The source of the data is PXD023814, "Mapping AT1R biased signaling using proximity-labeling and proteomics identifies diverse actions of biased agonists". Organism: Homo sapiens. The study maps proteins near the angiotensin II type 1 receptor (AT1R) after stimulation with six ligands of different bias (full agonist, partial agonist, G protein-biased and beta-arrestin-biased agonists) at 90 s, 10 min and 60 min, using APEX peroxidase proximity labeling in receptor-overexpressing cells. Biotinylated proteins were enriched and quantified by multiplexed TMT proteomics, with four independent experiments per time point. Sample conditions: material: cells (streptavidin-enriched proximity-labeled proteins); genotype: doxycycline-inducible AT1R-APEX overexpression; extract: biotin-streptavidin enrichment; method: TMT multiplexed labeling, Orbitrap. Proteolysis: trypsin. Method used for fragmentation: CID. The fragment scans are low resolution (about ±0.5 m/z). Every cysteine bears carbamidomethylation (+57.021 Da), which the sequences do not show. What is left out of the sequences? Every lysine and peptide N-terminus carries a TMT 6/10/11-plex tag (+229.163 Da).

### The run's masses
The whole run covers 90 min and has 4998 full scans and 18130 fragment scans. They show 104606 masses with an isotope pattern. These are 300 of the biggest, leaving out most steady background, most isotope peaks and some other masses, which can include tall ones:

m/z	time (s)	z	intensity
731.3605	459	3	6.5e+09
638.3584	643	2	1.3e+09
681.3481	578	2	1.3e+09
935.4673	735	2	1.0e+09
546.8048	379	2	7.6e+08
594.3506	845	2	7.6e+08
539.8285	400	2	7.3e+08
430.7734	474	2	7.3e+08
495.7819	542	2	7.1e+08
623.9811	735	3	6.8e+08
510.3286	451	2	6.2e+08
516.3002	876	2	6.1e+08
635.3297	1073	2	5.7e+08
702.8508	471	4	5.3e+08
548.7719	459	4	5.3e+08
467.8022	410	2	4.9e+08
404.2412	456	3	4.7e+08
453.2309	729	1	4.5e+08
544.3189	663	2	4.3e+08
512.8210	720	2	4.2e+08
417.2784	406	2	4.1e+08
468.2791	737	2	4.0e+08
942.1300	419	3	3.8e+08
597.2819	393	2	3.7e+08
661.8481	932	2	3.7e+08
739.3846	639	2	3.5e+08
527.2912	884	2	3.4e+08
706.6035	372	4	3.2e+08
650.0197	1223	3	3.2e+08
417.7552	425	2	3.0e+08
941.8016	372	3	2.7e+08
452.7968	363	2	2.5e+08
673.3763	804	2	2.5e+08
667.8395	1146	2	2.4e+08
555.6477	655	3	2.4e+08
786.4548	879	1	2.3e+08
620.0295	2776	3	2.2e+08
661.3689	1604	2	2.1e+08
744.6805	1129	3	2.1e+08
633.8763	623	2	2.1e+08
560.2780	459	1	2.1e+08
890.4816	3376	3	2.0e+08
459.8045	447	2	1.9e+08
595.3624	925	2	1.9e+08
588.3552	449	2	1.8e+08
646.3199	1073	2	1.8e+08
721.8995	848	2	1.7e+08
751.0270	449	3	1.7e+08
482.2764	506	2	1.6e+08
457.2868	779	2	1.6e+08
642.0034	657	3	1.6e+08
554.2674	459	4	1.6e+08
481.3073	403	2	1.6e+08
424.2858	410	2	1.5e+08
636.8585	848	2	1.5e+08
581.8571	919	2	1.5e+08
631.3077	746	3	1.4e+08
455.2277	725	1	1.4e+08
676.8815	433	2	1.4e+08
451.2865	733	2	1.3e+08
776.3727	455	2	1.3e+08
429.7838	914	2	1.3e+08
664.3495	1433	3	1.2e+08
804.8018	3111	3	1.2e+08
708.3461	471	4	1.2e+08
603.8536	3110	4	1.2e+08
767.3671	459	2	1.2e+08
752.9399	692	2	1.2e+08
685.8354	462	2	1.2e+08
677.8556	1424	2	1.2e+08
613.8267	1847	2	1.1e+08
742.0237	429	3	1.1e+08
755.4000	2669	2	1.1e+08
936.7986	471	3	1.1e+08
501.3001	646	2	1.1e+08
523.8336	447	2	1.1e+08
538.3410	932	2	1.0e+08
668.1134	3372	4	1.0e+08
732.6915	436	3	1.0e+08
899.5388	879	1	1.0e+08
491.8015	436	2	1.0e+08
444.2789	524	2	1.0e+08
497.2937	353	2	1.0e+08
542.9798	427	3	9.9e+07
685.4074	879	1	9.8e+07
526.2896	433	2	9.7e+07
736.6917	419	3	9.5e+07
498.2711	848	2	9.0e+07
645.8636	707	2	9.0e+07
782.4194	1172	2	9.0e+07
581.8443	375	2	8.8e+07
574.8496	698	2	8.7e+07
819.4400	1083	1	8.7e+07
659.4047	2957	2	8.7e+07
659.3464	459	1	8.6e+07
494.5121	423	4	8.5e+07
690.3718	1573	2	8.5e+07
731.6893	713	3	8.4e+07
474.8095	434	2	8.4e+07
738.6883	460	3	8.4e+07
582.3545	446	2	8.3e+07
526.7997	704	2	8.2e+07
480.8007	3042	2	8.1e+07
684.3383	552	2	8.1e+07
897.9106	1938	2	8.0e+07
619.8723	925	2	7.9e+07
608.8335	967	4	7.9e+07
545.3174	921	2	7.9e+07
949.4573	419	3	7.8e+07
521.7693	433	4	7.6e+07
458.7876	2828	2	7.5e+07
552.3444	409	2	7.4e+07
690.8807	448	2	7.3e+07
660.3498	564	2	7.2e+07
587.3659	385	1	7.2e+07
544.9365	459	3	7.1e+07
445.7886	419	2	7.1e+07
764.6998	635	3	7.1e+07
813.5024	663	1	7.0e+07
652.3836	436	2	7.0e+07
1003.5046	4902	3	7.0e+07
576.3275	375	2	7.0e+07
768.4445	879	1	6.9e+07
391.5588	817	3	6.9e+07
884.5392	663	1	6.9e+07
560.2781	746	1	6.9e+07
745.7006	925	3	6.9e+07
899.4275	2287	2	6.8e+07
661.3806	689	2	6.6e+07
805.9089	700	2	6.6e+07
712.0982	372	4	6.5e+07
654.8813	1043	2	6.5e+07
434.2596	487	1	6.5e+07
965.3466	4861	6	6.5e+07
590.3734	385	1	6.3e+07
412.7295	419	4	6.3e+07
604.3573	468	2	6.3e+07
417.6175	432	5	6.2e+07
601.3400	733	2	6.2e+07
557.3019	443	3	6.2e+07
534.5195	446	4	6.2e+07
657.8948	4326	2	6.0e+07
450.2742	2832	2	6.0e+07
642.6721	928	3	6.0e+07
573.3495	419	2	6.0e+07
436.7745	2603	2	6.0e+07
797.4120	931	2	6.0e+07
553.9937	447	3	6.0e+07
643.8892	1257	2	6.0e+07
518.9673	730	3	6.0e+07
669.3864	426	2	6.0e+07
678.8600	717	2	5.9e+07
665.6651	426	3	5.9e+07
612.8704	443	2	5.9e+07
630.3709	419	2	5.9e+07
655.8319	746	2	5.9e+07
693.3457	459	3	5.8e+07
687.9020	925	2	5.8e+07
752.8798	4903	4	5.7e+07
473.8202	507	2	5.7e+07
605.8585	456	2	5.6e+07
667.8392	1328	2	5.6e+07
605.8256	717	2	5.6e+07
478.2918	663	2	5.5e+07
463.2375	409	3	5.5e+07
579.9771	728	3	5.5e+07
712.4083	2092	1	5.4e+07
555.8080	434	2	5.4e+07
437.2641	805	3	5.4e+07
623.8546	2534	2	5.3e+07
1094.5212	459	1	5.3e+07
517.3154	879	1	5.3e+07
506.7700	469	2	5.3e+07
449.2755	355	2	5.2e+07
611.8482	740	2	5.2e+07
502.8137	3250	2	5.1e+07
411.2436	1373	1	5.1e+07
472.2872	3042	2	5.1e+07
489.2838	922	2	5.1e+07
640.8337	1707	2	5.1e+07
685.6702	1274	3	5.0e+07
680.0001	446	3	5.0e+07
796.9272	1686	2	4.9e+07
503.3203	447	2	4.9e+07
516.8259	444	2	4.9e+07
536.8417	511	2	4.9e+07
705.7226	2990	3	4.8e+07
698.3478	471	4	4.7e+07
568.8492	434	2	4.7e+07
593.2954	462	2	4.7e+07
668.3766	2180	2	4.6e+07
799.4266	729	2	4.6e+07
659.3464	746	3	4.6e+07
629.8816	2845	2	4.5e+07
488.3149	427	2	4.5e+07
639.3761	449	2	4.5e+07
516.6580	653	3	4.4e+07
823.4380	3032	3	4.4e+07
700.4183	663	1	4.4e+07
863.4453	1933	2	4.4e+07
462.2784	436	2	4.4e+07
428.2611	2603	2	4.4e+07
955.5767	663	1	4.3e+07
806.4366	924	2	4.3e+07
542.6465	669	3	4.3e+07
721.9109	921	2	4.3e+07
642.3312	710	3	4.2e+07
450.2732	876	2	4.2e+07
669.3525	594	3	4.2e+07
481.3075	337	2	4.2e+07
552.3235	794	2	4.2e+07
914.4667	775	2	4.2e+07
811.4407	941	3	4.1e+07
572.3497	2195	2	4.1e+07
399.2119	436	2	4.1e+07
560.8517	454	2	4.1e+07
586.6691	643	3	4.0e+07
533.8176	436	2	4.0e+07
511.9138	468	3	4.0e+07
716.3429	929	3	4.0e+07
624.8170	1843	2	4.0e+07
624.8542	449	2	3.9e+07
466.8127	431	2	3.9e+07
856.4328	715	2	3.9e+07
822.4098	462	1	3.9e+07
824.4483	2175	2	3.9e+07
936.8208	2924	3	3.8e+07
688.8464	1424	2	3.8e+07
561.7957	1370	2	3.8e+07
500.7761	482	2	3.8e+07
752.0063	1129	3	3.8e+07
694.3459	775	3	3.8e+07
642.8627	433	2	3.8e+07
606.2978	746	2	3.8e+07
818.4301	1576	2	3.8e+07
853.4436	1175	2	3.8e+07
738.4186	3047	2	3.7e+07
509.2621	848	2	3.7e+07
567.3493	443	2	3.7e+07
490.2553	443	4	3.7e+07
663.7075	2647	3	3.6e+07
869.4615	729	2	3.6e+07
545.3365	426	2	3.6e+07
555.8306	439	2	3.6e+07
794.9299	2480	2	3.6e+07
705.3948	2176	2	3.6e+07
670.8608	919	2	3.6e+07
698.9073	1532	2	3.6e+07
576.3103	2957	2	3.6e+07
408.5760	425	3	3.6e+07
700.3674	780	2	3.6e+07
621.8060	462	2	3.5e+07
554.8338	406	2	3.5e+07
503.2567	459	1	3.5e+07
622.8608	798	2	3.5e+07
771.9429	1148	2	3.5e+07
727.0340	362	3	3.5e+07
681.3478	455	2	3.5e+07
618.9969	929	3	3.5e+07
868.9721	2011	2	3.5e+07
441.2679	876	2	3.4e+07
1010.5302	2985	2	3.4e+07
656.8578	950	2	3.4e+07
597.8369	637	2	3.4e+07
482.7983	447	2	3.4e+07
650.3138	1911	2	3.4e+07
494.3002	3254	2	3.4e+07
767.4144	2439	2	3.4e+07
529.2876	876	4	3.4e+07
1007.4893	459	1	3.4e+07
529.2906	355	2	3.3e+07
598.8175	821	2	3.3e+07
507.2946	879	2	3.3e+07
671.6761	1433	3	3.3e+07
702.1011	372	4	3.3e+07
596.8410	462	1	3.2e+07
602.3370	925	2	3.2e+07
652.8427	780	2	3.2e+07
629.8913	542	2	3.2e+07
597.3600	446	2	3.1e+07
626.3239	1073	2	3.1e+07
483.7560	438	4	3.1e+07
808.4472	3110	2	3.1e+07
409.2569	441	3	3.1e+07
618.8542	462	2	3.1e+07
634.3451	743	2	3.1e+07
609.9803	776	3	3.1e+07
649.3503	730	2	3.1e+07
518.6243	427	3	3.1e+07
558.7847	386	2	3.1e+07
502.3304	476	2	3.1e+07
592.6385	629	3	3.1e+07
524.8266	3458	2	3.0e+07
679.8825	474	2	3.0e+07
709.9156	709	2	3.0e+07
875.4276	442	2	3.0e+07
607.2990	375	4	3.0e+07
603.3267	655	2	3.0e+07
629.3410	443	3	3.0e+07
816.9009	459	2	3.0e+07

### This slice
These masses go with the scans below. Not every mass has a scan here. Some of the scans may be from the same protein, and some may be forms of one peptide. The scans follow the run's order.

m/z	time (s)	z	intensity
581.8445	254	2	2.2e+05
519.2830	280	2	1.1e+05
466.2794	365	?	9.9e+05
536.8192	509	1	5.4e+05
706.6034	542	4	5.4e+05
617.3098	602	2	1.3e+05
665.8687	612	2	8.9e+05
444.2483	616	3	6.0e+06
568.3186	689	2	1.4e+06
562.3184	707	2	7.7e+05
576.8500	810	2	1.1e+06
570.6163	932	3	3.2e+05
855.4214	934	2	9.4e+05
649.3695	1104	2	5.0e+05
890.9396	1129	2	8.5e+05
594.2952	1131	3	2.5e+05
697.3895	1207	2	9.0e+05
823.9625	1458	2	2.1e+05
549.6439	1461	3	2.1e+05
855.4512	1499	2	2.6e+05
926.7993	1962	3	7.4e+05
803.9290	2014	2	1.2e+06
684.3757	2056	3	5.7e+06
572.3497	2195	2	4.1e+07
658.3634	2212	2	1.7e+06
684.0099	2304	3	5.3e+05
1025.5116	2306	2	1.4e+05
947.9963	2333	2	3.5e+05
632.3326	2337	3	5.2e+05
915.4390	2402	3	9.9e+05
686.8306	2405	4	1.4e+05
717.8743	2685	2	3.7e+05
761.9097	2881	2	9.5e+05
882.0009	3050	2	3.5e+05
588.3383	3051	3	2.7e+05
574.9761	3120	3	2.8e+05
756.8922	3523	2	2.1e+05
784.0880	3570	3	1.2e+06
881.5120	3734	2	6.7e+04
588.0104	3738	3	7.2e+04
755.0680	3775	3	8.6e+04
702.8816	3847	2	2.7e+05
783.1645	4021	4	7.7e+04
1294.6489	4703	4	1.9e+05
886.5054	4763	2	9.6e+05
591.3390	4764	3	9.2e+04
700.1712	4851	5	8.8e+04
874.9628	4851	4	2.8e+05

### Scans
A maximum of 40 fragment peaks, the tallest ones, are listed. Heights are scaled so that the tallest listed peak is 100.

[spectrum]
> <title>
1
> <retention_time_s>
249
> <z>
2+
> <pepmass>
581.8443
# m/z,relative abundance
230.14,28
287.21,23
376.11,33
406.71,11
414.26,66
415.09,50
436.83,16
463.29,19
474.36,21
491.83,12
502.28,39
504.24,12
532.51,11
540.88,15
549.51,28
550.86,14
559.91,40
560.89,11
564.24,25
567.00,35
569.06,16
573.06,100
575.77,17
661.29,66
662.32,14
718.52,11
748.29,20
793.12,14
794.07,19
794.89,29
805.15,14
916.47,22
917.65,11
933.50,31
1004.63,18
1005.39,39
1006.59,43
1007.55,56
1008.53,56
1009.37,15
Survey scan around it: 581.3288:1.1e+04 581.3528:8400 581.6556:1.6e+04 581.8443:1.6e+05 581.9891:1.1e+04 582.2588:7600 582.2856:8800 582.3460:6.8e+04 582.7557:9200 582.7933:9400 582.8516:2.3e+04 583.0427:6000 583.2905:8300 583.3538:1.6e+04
Assigned peaks: 376.11 y1, 463.29 y2, 564.24 y3, 661.29 y4, 748.29 y5, 287.21 b1, 502.28 b3, 474.36 a3, 573.06 p-H2O^2, 662.32 y4 isotope
Assignment: GQSPTSK
Match probability: 99%
Close rivals: -
From: Tyrosine-protein phosphatase non-receptor type 13 (PTPN13, Q12923)

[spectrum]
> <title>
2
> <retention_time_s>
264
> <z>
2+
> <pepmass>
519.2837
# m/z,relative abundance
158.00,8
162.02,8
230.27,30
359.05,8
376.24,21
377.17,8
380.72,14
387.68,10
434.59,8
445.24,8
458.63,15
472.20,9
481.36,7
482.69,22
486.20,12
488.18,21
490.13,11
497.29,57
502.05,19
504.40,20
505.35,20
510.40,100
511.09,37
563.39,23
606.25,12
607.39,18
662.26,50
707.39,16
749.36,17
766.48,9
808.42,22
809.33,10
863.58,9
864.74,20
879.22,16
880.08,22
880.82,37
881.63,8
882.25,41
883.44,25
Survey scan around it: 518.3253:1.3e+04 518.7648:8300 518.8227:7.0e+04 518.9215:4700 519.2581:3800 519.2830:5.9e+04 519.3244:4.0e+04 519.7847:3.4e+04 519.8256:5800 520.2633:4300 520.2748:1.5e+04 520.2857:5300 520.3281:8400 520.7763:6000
Assigned peaks: 376.24 y3, 606.25 y5, 707.39 y6, 563.39 b3, 662.26 b4, 749.36 b5, 863.58 b6, 158.00 y1-NH3, 510.40 p-H2O^2, 511.09 p-NH3^2
Assignment: TTMVSNR
Match probability: 99%
Close rivals: -
From: Tyrosine-protein phosphatase non-receptor type 13 (PTPN13, Q12923)

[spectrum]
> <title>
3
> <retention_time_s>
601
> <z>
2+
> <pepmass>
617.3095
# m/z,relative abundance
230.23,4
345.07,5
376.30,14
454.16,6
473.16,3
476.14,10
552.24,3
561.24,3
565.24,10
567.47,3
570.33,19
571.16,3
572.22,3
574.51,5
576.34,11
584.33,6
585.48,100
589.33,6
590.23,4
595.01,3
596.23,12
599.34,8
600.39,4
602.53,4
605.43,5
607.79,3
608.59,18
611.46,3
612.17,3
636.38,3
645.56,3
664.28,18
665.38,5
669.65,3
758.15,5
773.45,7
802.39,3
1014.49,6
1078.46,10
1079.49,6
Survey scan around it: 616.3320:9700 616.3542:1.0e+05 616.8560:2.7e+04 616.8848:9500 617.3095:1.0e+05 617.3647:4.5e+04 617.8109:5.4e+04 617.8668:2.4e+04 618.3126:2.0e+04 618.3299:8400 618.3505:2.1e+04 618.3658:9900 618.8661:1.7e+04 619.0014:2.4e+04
Assigned peaks: 758.15 y7, 476.14 b2, 773.45 b5, 1078.46 b8, 1079.49 b8 isotope
Assignment: FVPAEM[+15.9949]GTH
Match probability: 55%
Close rivals: -
From: Filamin-A (FLNA, P21333), if the peptide is right

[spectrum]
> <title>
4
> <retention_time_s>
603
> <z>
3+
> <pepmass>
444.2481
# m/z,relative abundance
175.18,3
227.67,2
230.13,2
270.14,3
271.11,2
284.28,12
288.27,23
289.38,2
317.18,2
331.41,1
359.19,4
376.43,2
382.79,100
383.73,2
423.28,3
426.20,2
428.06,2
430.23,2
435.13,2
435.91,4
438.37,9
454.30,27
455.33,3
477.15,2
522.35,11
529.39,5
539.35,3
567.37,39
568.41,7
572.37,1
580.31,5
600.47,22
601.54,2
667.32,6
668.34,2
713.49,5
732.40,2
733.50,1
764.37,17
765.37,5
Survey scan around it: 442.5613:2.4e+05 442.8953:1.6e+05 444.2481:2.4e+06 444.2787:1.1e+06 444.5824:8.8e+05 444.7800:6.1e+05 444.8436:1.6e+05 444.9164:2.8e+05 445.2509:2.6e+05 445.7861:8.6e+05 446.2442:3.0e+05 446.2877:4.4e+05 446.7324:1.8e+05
Assigned peaks: 175.18 y1, 288.27 y2, 580.31 y4, 667.32 y5, 764.37 y6, 382.79 y6^2, 317.18 b1, 454.30 b2, 227.67 b2^2, 567.37 b3, 284.28 b3^2, 376.43 b5^2, 522.35 b7^2, 270.14 y2-H2O, 539.35 a3, 438.37 p-H2O^3, 455.33 b2 isotope, 568.41 b3 isotope, 668.34 y5 isotope, 765.37 y6 isotope
Assignment: SHLPSYELR
Match probability: 99%
Close rivals: -
From: Acetyl-CoA carboxylase 1 (ACACA, Q13085) (or a close relative)

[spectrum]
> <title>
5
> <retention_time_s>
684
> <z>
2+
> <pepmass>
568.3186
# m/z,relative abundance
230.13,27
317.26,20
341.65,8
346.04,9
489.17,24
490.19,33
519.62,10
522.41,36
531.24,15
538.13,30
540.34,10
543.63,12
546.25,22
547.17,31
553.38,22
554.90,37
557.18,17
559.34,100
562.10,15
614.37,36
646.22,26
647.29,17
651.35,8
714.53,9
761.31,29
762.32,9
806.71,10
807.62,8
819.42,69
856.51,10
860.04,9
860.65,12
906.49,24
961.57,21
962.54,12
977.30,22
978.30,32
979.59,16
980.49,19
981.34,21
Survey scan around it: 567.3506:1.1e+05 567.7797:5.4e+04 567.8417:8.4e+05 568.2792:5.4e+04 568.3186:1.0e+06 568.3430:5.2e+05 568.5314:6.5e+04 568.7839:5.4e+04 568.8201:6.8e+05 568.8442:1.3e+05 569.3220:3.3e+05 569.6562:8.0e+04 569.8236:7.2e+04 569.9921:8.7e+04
Assigned peaks: 522.41 y4, 651.35 y5, 819.42 y7, 317.26 b1, 614.37 b4, 761.31 b5, 860.65 b6, 961.57 b7, 559.34 p-H2O^2, 762.32 b5 isotope, 962.54 b7 isotope
Assignment: SPAEFVTR
Match probability: 99%
Close rivals: -
From: Acetyl-CoA carboxylase 1 (ACACA, Q13085) (or a close relative)

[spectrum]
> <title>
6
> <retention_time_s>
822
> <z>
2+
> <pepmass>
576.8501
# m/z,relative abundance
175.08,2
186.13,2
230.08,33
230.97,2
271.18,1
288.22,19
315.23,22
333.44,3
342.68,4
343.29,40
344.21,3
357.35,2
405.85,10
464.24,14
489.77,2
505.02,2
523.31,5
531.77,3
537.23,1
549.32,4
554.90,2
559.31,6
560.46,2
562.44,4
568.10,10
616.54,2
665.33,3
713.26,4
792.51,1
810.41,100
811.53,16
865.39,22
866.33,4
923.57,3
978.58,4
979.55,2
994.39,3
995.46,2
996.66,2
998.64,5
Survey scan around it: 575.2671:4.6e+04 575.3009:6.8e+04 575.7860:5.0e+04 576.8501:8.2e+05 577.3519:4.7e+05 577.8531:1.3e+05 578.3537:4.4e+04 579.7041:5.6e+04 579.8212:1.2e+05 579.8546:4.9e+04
Assigned peaks: 175.08 y1, 288.22 y2, 713.26 y6, 810.41 y7, 405.85 y7^2, 343.29 b1, 665.33 b4, 865.39 b6, 978.58 b7, 315.23 a1, 568.10 p-H2O^2, 811.53 y7 isotope, 866.33 b6 isotope, 979.55 b7 isotope
Assignment: IPPQAELR
Match probability: 99%
Close rivals: -
From: Acetyl-CoA carboxylase 1 (ACACA, Q13085)

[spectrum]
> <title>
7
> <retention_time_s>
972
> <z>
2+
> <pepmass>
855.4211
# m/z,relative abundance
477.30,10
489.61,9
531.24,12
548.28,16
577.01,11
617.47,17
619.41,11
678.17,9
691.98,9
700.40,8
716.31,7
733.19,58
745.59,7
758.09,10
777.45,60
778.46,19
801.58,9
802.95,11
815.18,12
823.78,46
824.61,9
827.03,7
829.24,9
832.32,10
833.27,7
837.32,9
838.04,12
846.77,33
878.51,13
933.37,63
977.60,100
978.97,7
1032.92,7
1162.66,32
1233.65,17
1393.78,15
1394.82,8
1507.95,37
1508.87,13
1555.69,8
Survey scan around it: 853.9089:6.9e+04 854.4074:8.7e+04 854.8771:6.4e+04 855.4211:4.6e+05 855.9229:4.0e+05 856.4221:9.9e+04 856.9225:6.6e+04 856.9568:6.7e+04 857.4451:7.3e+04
Assigned peaks: 477.30 y4, 548.28 y5, 733.19 y7, 832.32 y8, 933.37 y9, 678.17 b4, 777.45 b5, 878.51 b6, 977.60 b7, 1162.66 b9, 1233.65 b10, 1507.95 b12, 531.24 y5-NH3, 716.31 y7-NH3, 1393.78 b11 or y13, 846.77 p-H2O^2, 778.46 b5 isotope, 1508.87 b12 isotope
Assignment: SPYTVTVGQACNPS
Match probability: 99%
Close rivals: -
From: Filamin-A (FLNA, P21333)

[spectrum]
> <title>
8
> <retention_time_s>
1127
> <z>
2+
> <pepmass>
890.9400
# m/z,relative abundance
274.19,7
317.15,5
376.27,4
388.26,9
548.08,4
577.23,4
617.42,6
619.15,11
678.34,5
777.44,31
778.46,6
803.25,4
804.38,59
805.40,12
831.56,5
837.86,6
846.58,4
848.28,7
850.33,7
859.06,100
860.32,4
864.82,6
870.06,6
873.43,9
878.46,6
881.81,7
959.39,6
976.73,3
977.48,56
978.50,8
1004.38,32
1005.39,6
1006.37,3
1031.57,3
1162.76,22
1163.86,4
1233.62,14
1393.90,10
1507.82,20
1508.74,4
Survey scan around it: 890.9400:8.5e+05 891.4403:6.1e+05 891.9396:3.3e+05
Compared with scan 7, this peptide measures about 71.04 Da heavier. Recurring here: scan 7's b4, b5, b6, b7, b9, b10 and b12. Shifted by that mass: that scan's y4 to 548.08 (y5 here), y5 to 619.15 (y6 here), y7 to 804.38 (y8 here), y9 to 1004.38 (y10 here).
Assigned peaks: 274.19 y3, 388.26 y4, 548.08 y5, 619.15 y6, 804.38 y8, 1004.38 y10, 317.15 b1, 577.23 b3, 678.34 b4, 777.44 b5, 878.46 b6, 977.48 b7, 1162.76 b9, 1233.62 b10, 1393.90 b11, 1507.82 b12, 860.32 b6-H2O, 959.39 b7-H2O, 850.33 a6, 778.46 b5 isotope, 805.40 y8 isotope, 978.50 b7 isotope, 1005.39 y10 isotope, 1163.86 b9 isotope, 1508.74 b12 isotope
Assignment: SPYTVTVGQACNPSA
Match probability: 99%
Close rivals: -
From: Filamin-A (FLNA, P21333)

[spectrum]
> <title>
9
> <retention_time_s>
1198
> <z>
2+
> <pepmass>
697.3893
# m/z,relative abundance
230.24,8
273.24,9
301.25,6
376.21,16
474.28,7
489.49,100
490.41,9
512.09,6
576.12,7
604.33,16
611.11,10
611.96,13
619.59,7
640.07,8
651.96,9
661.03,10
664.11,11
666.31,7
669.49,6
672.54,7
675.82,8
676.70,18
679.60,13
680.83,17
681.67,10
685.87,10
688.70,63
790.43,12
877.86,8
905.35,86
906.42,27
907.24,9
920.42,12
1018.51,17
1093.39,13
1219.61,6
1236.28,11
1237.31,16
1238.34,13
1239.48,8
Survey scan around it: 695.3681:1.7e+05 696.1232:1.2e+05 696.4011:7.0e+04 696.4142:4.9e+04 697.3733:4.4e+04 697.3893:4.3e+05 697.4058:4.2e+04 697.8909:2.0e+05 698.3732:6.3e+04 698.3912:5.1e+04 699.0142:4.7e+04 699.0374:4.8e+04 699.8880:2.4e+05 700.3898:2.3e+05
Assigned peaks: 376.21 y1, 489.49 y2, 790.43 y4, 1093.39 y7, 301.25 b1, 905.35 b6, 1018.51 b7, 273.24 a1, 604.33 y3 or b4, 688.70 p-H2O^2, 490.41 y2 isotope, 906.42 b6 isotope
Assignment: ASSEWDIK
Match probability: 99%
Close rivals: -
From: A-kinase anchor protein 11 (AKAP11, Q9UKA4)

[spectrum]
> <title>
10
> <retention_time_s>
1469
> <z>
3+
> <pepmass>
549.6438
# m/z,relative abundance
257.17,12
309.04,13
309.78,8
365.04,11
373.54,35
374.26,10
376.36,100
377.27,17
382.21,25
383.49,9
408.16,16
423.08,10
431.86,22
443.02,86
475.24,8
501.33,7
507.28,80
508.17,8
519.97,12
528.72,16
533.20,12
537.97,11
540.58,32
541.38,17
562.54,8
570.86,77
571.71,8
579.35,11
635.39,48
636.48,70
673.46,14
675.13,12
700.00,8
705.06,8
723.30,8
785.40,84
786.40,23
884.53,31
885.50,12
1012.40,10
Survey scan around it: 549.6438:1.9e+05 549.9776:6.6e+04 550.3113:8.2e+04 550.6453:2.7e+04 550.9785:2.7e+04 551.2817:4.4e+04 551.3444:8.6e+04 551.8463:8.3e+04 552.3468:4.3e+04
Assigned peaks: 376.36 y1, 507.28 y2, 635.39 y3, 382.21 y4^2, 431.86 y5^2, 785.40 b5, 884.53 b6, 443.02 b6^2, 570.86 b8^2, 636.48 b9^2, 377.27 y1 isotope, 508.17 y2 isotope, 786.40 b5 isotope, 885.50 b6 isotope
Assignment: PDTIEVQQMK
Match probability: 99%
Close rivals: -
From: Ezrin (EZR, P15311) (or a close relative)

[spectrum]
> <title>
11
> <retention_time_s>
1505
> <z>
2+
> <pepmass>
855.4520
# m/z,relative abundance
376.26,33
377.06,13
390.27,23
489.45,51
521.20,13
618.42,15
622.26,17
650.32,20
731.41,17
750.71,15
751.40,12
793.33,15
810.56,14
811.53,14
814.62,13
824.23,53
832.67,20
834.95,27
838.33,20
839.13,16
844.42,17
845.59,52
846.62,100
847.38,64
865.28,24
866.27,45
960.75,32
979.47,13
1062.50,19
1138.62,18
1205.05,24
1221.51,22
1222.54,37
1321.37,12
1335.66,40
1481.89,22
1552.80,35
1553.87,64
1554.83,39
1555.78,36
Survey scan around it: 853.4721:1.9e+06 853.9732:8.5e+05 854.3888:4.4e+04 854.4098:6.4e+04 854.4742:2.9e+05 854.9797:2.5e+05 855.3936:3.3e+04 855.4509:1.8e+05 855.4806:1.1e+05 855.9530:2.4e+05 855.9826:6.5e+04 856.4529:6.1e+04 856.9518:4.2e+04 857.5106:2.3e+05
Assigned peaks: 376.26 y1, 489.45 y2, 618.42 y3, 731.41 y4, 845.59 y5, 960.75 y6, 390.27 b1, 521.20 b2, 865.28 b5, 979.47 b6, 1221.51 b8, 846.62 p-H2O^2
Assignment: CMQTDNLELK
Match probability: 99%
Close rivals: -
From: AP-1 complex subunit beta-1 (AP1B1, Q10567) (or a close relative)

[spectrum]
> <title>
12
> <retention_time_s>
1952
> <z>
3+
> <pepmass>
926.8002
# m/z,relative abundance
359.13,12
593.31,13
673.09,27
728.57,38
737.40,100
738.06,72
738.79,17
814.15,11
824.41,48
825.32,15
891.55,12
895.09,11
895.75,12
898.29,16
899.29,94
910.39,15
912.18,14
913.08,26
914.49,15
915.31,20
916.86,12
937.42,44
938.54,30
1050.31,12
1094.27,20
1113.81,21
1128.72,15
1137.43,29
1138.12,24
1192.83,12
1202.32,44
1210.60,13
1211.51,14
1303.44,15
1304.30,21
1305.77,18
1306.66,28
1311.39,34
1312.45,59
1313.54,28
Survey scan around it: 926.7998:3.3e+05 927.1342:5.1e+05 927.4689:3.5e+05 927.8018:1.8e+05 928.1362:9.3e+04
Assigned peaks: 359.13 y3, 915.31 y8, 673.09 y12^2, 737.40 y13^2, 1050.31 y20^2, 1137.43 y22^2, 593.31 b3, 824.41 b6, 937.42 b7, 1305.77 b11, 1210.60 b21^2, 728.57 y13-H2O^2, 825.32 b6 isotope, 938.54 b7 isotope
Assignment: FESSSGLPGVDETLSQGQSQRPSR
Match probability: 90%
Close rivals: -
From: Tyrosine-protein phosphatase non-receptor type 13 (PTPN13, Q12923)

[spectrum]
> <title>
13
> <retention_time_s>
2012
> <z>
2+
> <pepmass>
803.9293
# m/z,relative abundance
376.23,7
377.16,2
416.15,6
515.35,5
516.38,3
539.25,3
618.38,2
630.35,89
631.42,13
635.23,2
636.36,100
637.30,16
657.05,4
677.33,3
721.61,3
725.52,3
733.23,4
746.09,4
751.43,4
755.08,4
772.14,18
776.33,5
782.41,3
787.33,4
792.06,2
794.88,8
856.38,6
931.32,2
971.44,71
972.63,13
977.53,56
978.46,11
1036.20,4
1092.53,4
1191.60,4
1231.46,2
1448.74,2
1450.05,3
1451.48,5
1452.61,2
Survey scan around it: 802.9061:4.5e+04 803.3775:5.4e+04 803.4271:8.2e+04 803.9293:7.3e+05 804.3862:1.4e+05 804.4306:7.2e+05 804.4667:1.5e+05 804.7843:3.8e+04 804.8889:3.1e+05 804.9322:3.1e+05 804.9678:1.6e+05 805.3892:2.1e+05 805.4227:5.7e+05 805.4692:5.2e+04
Assigned peaks: 376.23 y1, 539.25 y2, 636.36 y3, 751.43 y4, 977.53 y6, 1092.53 y7, 1191.60 y8, 416.15 b1, 515.35 b2, 630.35 b3, 856.38 b5, 971.44 b6, 1231.46 b8, 618.38 y3-H2O, 794.88 p-H2O^2, 377.16 y1 isotope, 631.42 b3 isotope, 637.30 y3 isotope, 972.63 b6 isotope, 978.46 y6 isotope
Assignment: WVDPEDPYK
Match probability: 99%
Close rivals: -
From: Acetyl-CoA carboxylase 1 (ACACA, Q13085)

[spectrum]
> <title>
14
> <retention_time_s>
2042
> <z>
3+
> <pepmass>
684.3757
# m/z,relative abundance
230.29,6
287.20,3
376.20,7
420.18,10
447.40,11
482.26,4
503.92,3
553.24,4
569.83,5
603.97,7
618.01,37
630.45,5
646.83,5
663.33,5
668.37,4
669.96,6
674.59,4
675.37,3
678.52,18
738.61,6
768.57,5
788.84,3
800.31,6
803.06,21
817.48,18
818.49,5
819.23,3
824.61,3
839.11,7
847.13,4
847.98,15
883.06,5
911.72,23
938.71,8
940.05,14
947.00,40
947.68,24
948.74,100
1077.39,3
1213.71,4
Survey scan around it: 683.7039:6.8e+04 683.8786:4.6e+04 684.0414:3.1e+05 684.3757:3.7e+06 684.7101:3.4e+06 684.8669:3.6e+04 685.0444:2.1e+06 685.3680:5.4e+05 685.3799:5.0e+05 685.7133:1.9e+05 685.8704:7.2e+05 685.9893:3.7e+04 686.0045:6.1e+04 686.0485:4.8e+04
Assigned peaks: 376.20 y1, 447.40 y2, 663.33 y4, 817.48 y6, 569.83 y9^2, 768.57 y14^2, 819.23 y15^2, 883.06 y17^2, 287.20 b1, 630.45 b6, 618.01 b12^2, 738.61 b15^2, 803.06 b16^2, 678.52 p-H2O^3, 818.49 y6 isotope
Assignment: GAGTGGLGLAVEGPSEAK + a sodium ion in place of a proton (+21.982 Da) (site open)
Match probability: 90%
Close rivals: -
From: Filamin-A (FLNA, P21333)

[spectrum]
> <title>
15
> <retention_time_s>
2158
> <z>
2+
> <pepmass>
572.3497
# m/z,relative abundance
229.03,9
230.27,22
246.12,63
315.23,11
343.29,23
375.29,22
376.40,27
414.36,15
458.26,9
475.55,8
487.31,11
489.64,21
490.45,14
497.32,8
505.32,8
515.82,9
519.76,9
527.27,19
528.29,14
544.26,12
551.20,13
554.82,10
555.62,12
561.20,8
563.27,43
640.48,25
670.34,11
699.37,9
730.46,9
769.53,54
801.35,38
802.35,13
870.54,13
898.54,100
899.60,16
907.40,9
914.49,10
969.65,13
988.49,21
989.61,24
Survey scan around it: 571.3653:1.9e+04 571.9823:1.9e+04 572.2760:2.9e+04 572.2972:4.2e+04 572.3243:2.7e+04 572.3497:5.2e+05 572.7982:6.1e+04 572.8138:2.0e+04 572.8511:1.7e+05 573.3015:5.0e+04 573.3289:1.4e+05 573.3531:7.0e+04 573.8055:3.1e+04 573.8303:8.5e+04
Assigned peaks: 246.12 y2, 375.29 y3, 730.46 y6, 801.35 y7, 343.29 b1, 414.36 b2, 527.27 b3, 640.48 b4, 769.53 b5, 898.54 b6, 969.65 b7, 315.23 a1, 870.54 a6, 563.27 p-H2O^2, 802.35 y7 isotope, 899.60 b6 isotope
Assignment: IALLEEAR
Match probability: 85%
Close rivals: LALLEEAR 15%
From: Ezrin (EZR, P15311) (or a close relative)

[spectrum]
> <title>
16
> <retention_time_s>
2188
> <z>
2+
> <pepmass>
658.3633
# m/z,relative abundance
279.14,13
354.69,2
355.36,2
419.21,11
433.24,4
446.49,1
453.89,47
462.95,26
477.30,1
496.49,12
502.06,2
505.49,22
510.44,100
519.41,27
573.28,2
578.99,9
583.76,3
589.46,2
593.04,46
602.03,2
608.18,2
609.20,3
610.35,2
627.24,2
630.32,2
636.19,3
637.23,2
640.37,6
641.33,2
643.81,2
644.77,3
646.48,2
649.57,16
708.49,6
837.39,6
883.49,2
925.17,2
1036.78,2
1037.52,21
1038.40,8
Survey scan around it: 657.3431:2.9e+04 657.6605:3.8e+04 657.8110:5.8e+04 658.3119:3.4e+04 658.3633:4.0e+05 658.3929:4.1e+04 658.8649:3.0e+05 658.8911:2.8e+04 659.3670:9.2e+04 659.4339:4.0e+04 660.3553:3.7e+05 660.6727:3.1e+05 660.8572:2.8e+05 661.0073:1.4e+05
Assigned peaks: 279.14 y2, 609.20 b3, 708.49 b4, 354.69 b4^2, 837.39 b5, 419.21 b5^2, 462.95 b6^2, 1037.52 b7, 519.41 b7^2, 593.04 b8^2, 453.89 b6-H2O^2, 510.44 b7-H2O^2, 649.57 p-H2O^2, 1038.40 b7 isotope
Assignment: HNQVESIFL
Match probability: 98%
Close rivals: -
From: Acetyl-CoA carboxylase 1 (ACACA, Q13085) (or a close relative)

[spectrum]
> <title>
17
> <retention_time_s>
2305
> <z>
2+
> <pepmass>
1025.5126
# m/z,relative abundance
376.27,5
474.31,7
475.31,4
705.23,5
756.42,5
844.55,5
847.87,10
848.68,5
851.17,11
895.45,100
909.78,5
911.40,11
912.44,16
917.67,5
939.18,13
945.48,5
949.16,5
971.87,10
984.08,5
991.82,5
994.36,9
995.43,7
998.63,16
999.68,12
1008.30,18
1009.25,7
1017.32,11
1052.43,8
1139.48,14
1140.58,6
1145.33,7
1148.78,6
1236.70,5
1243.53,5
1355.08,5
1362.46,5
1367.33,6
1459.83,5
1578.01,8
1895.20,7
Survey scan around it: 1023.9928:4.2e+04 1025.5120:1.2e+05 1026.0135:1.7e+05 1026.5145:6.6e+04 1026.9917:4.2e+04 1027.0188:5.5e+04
Assigned peaks: 376.27 y1, 911.40 y5, 998.63 y6, 474.31 b2, 1052.43 b7, 1139.48 b8, 1236.70 b9, 1017.32 p-NH3^2, 999.68 y6 isotope, 1140.58 b8 isotope
Assignment: EDSENTFSPYQFK
Match probability: 99%
Close rivals: -
From: Tyrosine-protein phosphatase non-receptor type 13 (PTPN13, Q12923)

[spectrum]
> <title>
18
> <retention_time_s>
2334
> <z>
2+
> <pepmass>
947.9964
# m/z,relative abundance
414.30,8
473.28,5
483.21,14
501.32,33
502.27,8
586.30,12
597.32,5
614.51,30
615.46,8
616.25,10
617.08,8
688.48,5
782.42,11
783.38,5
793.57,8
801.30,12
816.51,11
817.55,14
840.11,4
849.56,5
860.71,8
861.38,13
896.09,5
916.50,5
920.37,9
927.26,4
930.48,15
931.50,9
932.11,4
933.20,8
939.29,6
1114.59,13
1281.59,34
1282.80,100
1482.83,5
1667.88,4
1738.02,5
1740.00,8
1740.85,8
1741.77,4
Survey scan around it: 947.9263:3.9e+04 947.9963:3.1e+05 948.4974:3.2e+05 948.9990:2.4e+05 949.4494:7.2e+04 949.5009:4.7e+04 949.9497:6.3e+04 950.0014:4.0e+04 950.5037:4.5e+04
Assigned peaks: 616.25 y5, 816.51 y7, 1281.59 y12, 414.30 b2, 501.32 b3, 614.51 b4, 782.42 b6, 927.26 y8-H2O, 483.21 b3-H2O, 597.32 b4-NH3, 861.38 b7-H2O, 586.30 a4, 939.29 p-H2O^2, 502.27 b3 isotope, 615.46 b4 isotope, 783.38 b6 isotope
Assignment: PSSIPAPAEAEAWSPR
Match probability: 90%
Close rivals: -
From: Interleukin-1 receptor-associated kinase 1 (IRAK1, P51617)

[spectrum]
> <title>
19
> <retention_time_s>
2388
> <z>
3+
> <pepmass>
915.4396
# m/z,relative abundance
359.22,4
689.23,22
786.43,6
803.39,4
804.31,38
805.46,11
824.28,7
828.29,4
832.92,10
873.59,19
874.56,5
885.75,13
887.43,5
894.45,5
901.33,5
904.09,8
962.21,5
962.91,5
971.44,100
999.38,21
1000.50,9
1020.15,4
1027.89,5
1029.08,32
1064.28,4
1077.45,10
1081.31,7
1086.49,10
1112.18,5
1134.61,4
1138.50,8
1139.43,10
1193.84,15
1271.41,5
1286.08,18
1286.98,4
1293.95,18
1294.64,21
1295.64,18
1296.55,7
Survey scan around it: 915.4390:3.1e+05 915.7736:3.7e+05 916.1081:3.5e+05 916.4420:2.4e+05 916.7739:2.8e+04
Assigned peaks: 999.38 y8, 832.92 y15^2, 971.44 y17^2, 1086.49 y19^2, 1193.84 y21^2, 359.22 b1, 689.23 b4, 804.31 b5, 1081.31 b7, 873.59 b14^2, 1286.08 b21^2, 901.33 b6-NH3, 1064.28 b7-NH3, 1138.50 b8 or y9-NH3, 1000.50 y8 isotope
Assignment: ETNDDNYGPGPSLRPPNVACWR
Match probability: 99%
Close rivals: -
From: Protein PRRC2C (PRRC2C, Q9Y520)

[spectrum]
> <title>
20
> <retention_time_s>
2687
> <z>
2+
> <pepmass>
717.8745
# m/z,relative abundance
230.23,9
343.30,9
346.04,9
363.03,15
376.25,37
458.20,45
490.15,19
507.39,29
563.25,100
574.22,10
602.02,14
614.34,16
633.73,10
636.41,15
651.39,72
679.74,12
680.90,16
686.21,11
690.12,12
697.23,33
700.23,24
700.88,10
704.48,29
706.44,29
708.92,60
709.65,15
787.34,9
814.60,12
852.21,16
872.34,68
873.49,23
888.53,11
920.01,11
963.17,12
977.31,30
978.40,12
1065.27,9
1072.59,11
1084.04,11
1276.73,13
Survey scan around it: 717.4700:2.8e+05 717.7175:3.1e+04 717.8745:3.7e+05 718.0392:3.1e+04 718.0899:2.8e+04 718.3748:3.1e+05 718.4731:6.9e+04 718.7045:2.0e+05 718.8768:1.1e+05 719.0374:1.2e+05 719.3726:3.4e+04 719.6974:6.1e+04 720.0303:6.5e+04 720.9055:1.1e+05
Assigned peaks: 363.03 y3, 563.25 y5, 977.31 y8, 458.20 b2, 872.34 b5, 346.04 y3-NH3, 708.92 p-H2O^2, 873.49 b5 isotope, 978.40 y8 isotope
Assignment: LDWLDAETSR
Match probability: 90%
Close rivals: -
From: Protein moonraker (KIAA0753, Q2KHM9)

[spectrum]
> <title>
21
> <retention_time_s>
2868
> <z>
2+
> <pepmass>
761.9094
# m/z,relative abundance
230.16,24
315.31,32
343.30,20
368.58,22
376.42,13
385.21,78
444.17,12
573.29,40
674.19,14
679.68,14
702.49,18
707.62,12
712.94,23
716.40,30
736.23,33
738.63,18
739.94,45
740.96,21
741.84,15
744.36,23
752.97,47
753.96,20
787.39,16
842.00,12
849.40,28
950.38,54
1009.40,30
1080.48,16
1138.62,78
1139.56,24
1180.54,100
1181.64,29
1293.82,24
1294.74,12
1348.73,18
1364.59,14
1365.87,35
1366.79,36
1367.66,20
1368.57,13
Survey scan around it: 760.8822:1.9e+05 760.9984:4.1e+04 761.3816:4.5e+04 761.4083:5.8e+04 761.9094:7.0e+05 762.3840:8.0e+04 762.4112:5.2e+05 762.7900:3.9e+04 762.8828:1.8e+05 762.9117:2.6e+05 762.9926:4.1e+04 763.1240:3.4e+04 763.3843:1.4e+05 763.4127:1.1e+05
Assigned peaks: 385.21 y3, 674.19 y5, 787.39 y6, 950.38 y7, 1180.54 y9, 343.30 b1, 444.17 b2, 573.29 b3, 736.23 b4, 849.40 b5, 1009.40 b6, 1138.62 b7, 1348.73 b9, 315.31 a1, 752.97 p-H2O^2, 1139.56 b7 isotope, 1181.64 y9 isotope
Assignment: ITEYLCEPLR
Match probability: 99%
Close rivals: -
From: AP-1 complex subunit beta-1 (AP1B1, Q10567) (or a close relative)

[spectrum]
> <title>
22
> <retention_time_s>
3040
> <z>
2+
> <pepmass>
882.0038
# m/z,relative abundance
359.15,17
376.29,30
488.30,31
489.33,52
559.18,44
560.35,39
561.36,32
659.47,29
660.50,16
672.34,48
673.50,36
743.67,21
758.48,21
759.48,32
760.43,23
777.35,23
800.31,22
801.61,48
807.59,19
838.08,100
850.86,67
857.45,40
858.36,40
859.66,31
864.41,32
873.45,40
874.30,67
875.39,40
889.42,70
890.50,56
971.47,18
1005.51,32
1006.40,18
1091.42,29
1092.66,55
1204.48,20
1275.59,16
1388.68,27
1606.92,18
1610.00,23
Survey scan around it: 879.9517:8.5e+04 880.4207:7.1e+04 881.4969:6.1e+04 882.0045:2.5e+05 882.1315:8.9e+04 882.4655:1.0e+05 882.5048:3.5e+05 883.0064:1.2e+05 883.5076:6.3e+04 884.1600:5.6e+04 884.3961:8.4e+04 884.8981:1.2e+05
Assigned peaks: 376.29 y1, 489.33 y2, 659.47 y4, 758.48 y5, 889.42 y6, 1091.42 y8, 1204.48 y9, 1275.59 y10, 359.15 b1, 488.30 b2, 559.18 b3, 672.34 b4, 759.48 b5, 874.30 b6, 1005.51 b7, 875.39 b6 isotope, 1006.40 b7 isotope
Assignment: EEAISN[+0.9840]MVVALK
Match probability: 95%
Close rivals: -
From: Acetyl-CoA carboxylase 1 (ACACA, Q13085) (or a close relative)

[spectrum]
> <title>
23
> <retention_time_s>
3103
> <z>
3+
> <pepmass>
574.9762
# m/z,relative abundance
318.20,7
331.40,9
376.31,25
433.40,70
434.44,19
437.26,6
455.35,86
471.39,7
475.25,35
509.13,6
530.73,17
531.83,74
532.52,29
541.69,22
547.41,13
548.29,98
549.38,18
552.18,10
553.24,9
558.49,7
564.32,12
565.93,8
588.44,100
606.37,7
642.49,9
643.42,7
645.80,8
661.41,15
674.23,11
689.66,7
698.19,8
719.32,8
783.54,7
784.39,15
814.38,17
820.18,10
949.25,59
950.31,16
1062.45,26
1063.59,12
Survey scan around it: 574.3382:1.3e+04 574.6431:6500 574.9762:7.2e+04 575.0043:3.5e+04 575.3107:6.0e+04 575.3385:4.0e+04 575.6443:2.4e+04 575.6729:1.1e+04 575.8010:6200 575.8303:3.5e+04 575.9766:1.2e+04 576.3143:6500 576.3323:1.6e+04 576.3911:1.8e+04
Assigned peaks: 376.31 y1, 433.40 y2, 548.29 y3, 661.41 y4, 331.40 y4^2, 719.32 y10^2, 820.18 b5, 949.25 b6, 475.25 b6^2, 1062.45 b7, 531.83 b7^2, 588.44 b8^2, 645.80 b9^2, 674.23 b10^2, 434.44 y2 isotope, 549.38 y3 isotope, 950.31 b6 isotope, 1063.59 b7 isotope
Assignment: GICEMELLDGK
Match probability: 99%
Close rivals: -
From: Condensin complex subunit 1 (NCAPD2, Q15021)

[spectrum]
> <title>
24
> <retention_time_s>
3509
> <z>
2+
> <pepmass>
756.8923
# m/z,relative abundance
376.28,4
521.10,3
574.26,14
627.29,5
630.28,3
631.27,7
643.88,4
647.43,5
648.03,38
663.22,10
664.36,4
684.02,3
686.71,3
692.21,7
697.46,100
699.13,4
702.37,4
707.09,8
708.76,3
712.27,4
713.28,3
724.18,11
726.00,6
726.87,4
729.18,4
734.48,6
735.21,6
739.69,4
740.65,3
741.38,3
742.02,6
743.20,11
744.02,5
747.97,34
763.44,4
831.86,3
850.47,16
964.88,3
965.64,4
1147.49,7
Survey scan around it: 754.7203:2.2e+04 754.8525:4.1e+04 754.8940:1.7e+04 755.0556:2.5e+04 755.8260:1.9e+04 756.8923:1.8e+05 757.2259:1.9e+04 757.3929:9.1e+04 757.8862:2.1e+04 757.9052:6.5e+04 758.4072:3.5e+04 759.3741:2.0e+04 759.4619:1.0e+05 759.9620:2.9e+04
Assigned peaks: 663.22 y6, 692.21 b4, 763.44 b5, 850.47 b6, 1147.49 b9, 735.21 a5, 747.97 p-H2O^2
Assignment: DFTVASPAEFVT
Match probability: 85%
Close rivals: -
From: Acetyl-CoA carboxylase 1 (ACACA, Q13085) (or a close relative)

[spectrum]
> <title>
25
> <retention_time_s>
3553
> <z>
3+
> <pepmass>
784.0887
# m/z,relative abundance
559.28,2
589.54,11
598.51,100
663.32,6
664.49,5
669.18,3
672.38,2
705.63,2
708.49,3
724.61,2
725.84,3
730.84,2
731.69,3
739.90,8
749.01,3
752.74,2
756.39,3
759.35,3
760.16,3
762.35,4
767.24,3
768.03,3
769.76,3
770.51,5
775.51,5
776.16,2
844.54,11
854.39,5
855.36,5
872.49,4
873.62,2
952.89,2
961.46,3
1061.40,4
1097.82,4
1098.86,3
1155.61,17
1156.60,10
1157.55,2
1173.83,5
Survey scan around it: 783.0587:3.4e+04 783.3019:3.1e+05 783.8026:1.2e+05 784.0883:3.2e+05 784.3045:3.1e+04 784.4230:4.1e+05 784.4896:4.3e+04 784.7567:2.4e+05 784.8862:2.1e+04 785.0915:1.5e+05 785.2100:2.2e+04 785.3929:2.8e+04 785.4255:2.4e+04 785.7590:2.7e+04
Assigned peaks: 739.90 y12^2, 559.28 b3, 672.38 b4, 759.35 b5, 872.49 b6, 1155.61 b9, 589.54 y9-H2O^2, 844.54 a6, 598.51 y9^2 or y3, 873.62 b6 isotope, 1156.60 b9 isotope
Assignment: TVELSIPADPANLDSEAK plus a sodium ion in place of a proton (+21.982 Da), site not determined
Match probability: 40%
Close rivals: -
From: Acetyl-CoA carboxylase 1 (ACACA, Q13085), if the peptide is right

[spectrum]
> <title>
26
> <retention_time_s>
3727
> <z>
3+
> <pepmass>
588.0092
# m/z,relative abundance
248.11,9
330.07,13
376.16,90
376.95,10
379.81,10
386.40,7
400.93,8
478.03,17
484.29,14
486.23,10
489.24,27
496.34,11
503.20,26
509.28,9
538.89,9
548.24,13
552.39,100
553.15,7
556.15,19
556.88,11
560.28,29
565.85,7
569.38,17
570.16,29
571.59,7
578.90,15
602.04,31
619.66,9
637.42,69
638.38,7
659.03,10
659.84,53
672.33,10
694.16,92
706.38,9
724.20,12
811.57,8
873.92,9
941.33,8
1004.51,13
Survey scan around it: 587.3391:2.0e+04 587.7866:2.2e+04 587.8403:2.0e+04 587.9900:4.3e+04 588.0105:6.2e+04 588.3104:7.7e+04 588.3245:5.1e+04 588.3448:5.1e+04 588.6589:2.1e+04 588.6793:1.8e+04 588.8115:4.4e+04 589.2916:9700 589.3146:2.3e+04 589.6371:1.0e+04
Relative to scan 22, this peptide measures about 0.99 Da lighter. Recurring here: scan 22's b4, y1 and y2.
Assigned peaks: 376.16 y1, 489.24 y2, 560.28 y3, 379.81 y5^2, 672.33 b4, 1004.51 b7, 503.20 b7^2, 552.39 b8^2, 602.04 b9^2, 637.42 b10^2, 694.16 b11^2
Assignment: EEAISNMVVALK
Match probability: 99%
Close rivals: -
From: Acetyl-CoA carboxylase 1 (ACACA, Q13085) (or a close relative)

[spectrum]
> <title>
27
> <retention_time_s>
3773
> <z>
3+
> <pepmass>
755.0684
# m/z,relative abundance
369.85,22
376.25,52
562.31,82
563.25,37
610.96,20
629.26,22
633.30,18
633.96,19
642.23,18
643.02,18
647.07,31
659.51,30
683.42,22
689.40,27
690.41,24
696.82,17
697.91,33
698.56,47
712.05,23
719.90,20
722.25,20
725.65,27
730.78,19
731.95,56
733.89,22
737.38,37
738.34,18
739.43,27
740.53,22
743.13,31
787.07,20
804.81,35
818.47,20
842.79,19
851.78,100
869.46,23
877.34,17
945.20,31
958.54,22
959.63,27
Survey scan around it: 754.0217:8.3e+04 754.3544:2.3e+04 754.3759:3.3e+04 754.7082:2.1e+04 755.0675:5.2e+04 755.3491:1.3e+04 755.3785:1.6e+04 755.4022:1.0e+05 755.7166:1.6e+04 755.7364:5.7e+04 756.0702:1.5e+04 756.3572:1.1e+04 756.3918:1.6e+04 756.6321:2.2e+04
Assigned peaks: -
Assignment: not identified

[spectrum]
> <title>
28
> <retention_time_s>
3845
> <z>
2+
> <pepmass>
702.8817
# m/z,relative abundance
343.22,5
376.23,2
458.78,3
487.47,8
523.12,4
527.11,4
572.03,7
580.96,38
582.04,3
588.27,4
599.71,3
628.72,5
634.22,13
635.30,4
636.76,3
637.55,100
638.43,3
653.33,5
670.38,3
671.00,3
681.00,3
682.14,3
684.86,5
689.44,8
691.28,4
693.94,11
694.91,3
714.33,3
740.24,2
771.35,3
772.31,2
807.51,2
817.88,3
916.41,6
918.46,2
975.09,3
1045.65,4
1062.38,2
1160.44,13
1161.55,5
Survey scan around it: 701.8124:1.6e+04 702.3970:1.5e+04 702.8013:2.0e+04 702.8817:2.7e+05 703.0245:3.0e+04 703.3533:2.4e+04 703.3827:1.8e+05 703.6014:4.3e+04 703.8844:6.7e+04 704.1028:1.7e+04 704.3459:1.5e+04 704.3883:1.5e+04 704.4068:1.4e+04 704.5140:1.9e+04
Assigned peaks: 714.33 y6, 771.35 y7, 918.46 y8, 1062.38 y10, 343.22 b1, 487.47 b3, 634.22 b4, 691.28 b5, 916.41 b7, 1160.44 b9, 693.94 p-H2O^2, 635.30 b4 isotope, 1161.55 b9 isotope
Assignment: IGSFGPQEDLL
Match probability: 99%
Close rivals: -
From: Acetyl-CoA carboxylase 1 (ACACA, Q13085)

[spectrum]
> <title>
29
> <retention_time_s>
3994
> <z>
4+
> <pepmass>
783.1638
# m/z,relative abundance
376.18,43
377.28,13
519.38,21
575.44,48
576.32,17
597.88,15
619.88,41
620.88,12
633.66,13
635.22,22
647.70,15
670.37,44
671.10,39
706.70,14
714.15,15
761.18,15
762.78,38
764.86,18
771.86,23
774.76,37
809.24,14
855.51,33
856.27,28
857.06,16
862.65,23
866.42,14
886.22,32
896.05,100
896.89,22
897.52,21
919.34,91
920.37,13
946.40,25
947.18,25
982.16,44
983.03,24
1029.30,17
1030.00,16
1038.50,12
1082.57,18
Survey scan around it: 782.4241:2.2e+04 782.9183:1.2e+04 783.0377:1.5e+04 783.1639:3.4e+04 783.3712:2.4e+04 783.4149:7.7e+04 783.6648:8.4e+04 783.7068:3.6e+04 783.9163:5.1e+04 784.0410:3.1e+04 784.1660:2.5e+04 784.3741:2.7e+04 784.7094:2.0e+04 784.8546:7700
Assigned peaks: 376.18 y1, 896.05 y13^2, 597.88 y13^3, 982.16 y15^2, 1038.50 y16^2, 946.40 y14^2 or y6-NH3, 377.28 y1 isotope
Assignment: IIEEAPATIATPAVFEHM[+15.9949]EQCAVK
Match probability: 90%
Close rivals: -
From: Acetyl-CoA carboxylase 1 (ACACA, Q13085)

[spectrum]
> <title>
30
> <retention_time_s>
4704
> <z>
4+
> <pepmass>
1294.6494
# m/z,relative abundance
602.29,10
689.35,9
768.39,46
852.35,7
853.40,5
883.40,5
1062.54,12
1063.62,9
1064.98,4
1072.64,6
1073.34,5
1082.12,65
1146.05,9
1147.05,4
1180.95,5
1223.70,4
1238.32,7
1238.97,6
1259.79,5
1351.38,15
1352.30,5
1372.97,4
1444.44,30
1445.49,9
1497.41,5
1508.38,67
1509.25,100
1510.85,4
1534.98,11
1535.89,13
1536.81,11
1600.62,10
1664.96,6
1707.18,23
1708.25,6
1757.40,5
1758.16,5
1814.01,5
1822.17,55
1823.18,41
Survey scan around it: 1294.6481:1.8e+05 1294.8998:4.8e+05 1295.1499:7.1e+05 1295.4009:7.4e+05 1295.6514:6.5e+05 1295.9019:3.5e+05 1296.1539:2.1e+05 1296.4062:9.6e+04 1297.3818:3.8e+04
Assigned peaks: 602.29 y10^2, 1822.17 y34^2
Assignment: LEGLFLKCGGIDEM[+15.9949]QSSRTMVVMGGVSGQSTVSGELQDSVLQDR
Match probability: 35%
Close rivals: -

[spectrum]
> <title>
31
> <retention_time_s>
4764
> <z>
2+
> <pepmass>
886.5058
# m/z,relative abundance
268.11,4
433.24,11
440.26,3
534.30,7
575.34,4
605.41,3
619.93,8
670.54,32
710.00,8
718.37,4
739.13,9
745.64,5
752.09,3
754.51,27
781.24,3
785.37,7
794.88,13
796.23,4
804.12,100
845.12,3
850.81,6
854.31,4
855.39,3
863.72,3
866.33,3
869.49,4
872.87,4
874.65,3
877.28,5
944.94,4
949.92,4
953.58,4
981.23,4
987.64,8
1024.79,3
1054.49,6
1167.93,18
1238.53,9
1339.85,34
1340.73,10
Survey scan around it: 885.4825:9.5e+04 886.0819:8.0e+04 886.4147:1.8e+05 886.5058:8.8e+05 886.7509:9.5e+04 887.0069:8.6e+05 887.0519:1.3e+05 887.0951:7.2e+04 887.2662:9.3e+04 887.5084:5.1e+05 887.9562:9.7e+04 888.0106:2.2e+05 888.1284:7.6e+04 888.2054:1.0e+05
Assigned peaks: 433.24 y4, 534.30 y5, 605.41 y6, 718.37 y7, 987.64 y10, 785.37 b5, 953.58 b7, 1054.49 b8, 1167.93 b9, 1238.53 b10, 1339.85 b11, 1340.73 b11 isotope
Assignment: IIEEAPATIATPAVF
Match probability: 90%
Close rivals: -
From: Acetyl-CoA carboxylase 1 (ACACA, Q13085)

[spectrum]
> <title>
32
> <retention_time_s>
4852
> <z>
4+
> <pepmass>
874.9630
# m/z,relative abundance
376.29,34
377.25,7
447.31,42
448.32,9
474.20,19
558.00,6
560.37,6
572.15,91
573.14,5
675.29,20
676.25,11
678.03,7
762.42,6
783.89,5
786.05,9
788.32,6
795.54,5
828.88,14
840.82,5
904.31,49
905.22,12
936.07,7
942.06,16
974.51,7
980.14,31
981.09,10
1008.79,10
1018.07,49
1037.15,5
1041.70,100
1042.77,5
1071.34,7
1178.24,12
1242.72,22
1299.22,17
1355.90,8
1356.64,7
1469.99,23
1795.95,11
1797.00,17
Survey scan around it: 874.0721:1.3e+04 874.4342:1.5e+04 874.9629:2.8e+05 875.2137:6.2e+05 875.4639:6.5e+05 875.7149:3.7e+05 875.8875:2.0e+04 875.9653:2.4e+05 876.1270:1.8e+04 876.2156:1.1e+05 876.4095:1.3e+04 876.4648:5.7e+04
Assigned peaks: 376.29 y1, 447.31 y2, 560.37 y3, 675.29 y4, 788.32 y5, 1242.72 y9, 1356.64 y10, 1178.24 y20^2, 474.20 b6^2, 1071.34 b18^2, 572.15 b8^2 or y8^2, 377.25 y1 isotope, 448.32 y2 isotope, 676.25 y4 isotope
Assignment: MADHYVPVPGGPNNNNYANVELILDIAK
Match probability: 90%
Close rivals: -
From: Acetyl-CoA carboxylase 1 (ACACA, Q13085)

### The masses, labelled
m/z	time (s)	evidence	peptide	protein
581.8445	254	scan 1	GQSPTSK	PTPN13
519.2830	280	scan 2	TTMVSNR	PTPN13
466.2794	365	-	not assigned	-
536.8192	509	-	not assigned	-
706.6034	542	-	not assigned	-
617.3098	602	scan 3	FVPAEM[+15.9949]GTH (uncertain)	FLNA, if the peptide is right
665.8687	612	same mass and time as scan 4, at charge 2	SHLPSYELR	ACACA (or a close relative)
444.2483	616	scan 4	SHLPSYELR	ACACA (or a close relative)
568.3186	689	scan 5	SPAEFVTR	ACACA (or a close relative)
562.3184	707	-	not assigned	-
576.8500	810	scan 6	IPPQAELR	ACACA
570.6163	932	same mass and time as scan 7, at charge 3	SPYTVTVGQACNPS	FLNA
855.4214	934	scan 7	SPYTVTVGQACNPS	FLNA
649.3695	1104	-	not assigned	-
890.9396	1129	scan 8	SPYTVTVGQACNPSA	FLNA
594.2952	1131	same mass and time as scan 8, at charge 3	SPYTVTVGQACNPSA	FLNA
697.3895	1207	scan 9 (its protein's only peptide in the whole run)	ASSEWDIK	AKAP11 (rests on one peptide)
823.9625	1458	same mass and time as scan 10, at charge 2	PDTIEVQQMK	EZR (or a close relative)
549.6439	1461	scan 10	PDTIEVQQMK	EZR (or a close relative)
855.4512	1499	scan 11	CMQTDNLELK	AP1B1 (or a close relative)
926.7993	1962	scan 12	FESSSGLPGVDETLSQGQSQRPSR	PTPN13
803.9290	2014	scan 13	WVDPEDPYK	ACACA
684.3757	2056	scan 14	GAGTGGLGLAVEGPSEAK with a sodium ion in place of a proton (+21.982 Da) (unlocalised)	FLNA
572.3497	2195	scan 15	IALLEEAR	EZR (or a close relative)
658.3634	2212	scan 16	HNQVESIFL	ACACA (or a close relative)
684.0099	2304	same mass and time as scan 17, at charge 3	EDSENTFSPYQFK	PTPN13
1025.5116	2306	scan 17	EDSENTFSPYQFK	PTPN13
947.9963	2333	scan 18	PSSIPAPAEAEAWSPR	IRAK1
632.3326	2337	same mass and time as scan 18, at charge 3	PSSIPAPAEAEAWSPR	IRAK1
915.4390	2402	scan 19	ETNDDNYGPGPSLRPPNVACWR	PRRC2C
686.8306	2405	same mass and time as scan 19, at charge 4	ETNDDNYGPGPSLRPPNVACWR	PRRC2C
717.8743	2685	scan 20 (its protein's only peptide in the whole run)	LDWLDAETSR	KIAA0753 (rests on one peptide)
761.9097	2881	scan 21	ITEYLCEPLR	AP1B1 (or a close relative)
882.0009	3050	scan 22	EEAISN[+0.9840]MVVALK	ACACA (or a close relative)
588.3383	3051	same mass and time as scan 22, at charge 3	EEAISN[+0.9840]MVVALK	ACACA (or a close relative)
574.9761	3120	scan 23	GICEMELLDGK	NCAPD2
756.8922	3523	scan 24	DFTVASPAEFVT	ACACA (or a close relative)
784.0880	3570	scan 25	TVELSIPADPANLDSEAK, carrying a sodium ion in place of a proton (+21.982 Da) at an undetermined site (only a guess)	ACACA, if the peptide is right
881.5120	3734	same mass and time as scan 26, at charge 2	EEAISNMVVALK	ACACA (or a close relative)
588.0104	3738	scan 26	EEAISNMVVALK	ACACA (or a close relative)
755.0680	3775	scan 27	not assigned	-
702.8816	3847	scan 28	IGSFGPQEDLL	ACACA
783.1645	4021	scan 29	IIEEAPATIATPAVFEHM[+15.9949]EQCAVK	ACACA
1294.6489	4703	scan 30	LEGLFLKCGGIDEM[+15.9949]QSSRTMVVMGGVSGQSTVSGELQDSVLQDR (only a guess)	-
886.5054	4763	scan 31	IIEEAPATIATPAVF	ACACA
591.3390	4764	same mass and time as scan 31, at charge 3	IIEEAPATIATPAVF	ACACA
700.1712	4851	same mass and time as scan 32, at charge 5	MADHYVPVPGGPNNNNYANVELILDIAK	ACACA
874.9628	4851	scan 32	MADHYVPVPGGPNNNNYANVELILDIAK	ACACA

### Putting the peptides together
- Scans 1, 2, 12 and 17: 4 peptides of Tyrosine-protein phosphatase non-receptor type 13 (PTPN13, Q12923). These scans cover residues 266-278, 440-463, 1452-1458 and 2330-2336 of its 2485 residues.
- Scans 4, 5, 6, 13, 16, 22, 24, 26, 28, 29, 31 and 32: 11 peptides of Acetyl-CoA carboxylase 1 (ACACA, Q13085). These scans cover residues 99-111, 171-198, 387-410, 568-579, 1088-1105, 1688-1698, 1738-1746 and 2082-2089 of its 2346 residues. 5 of the peptides could also come from a close relative. Scan 25 may belong here too.
- Scans 7, 8 and 14: 3 peptides of Filamin-A (FLNA, P21333). These scans cover residues 468-482 and 1382-1399 of its 2647 residues. Scan 3 may belong here too.
- Scans 10 and 15: 2 peptides of Ezrin (EZR, P15311). These scans cover residues 297-306 and 428-435 of its 586 residues. Each could also come from a close relative.
- Scans 11 and 21: 2 peptides of AP-1 complex subunit beta-1 (AP1B1, Q10567). These scans cover residues 57-66 and 118-127 of its 949 residues. Each could also come from a close relative.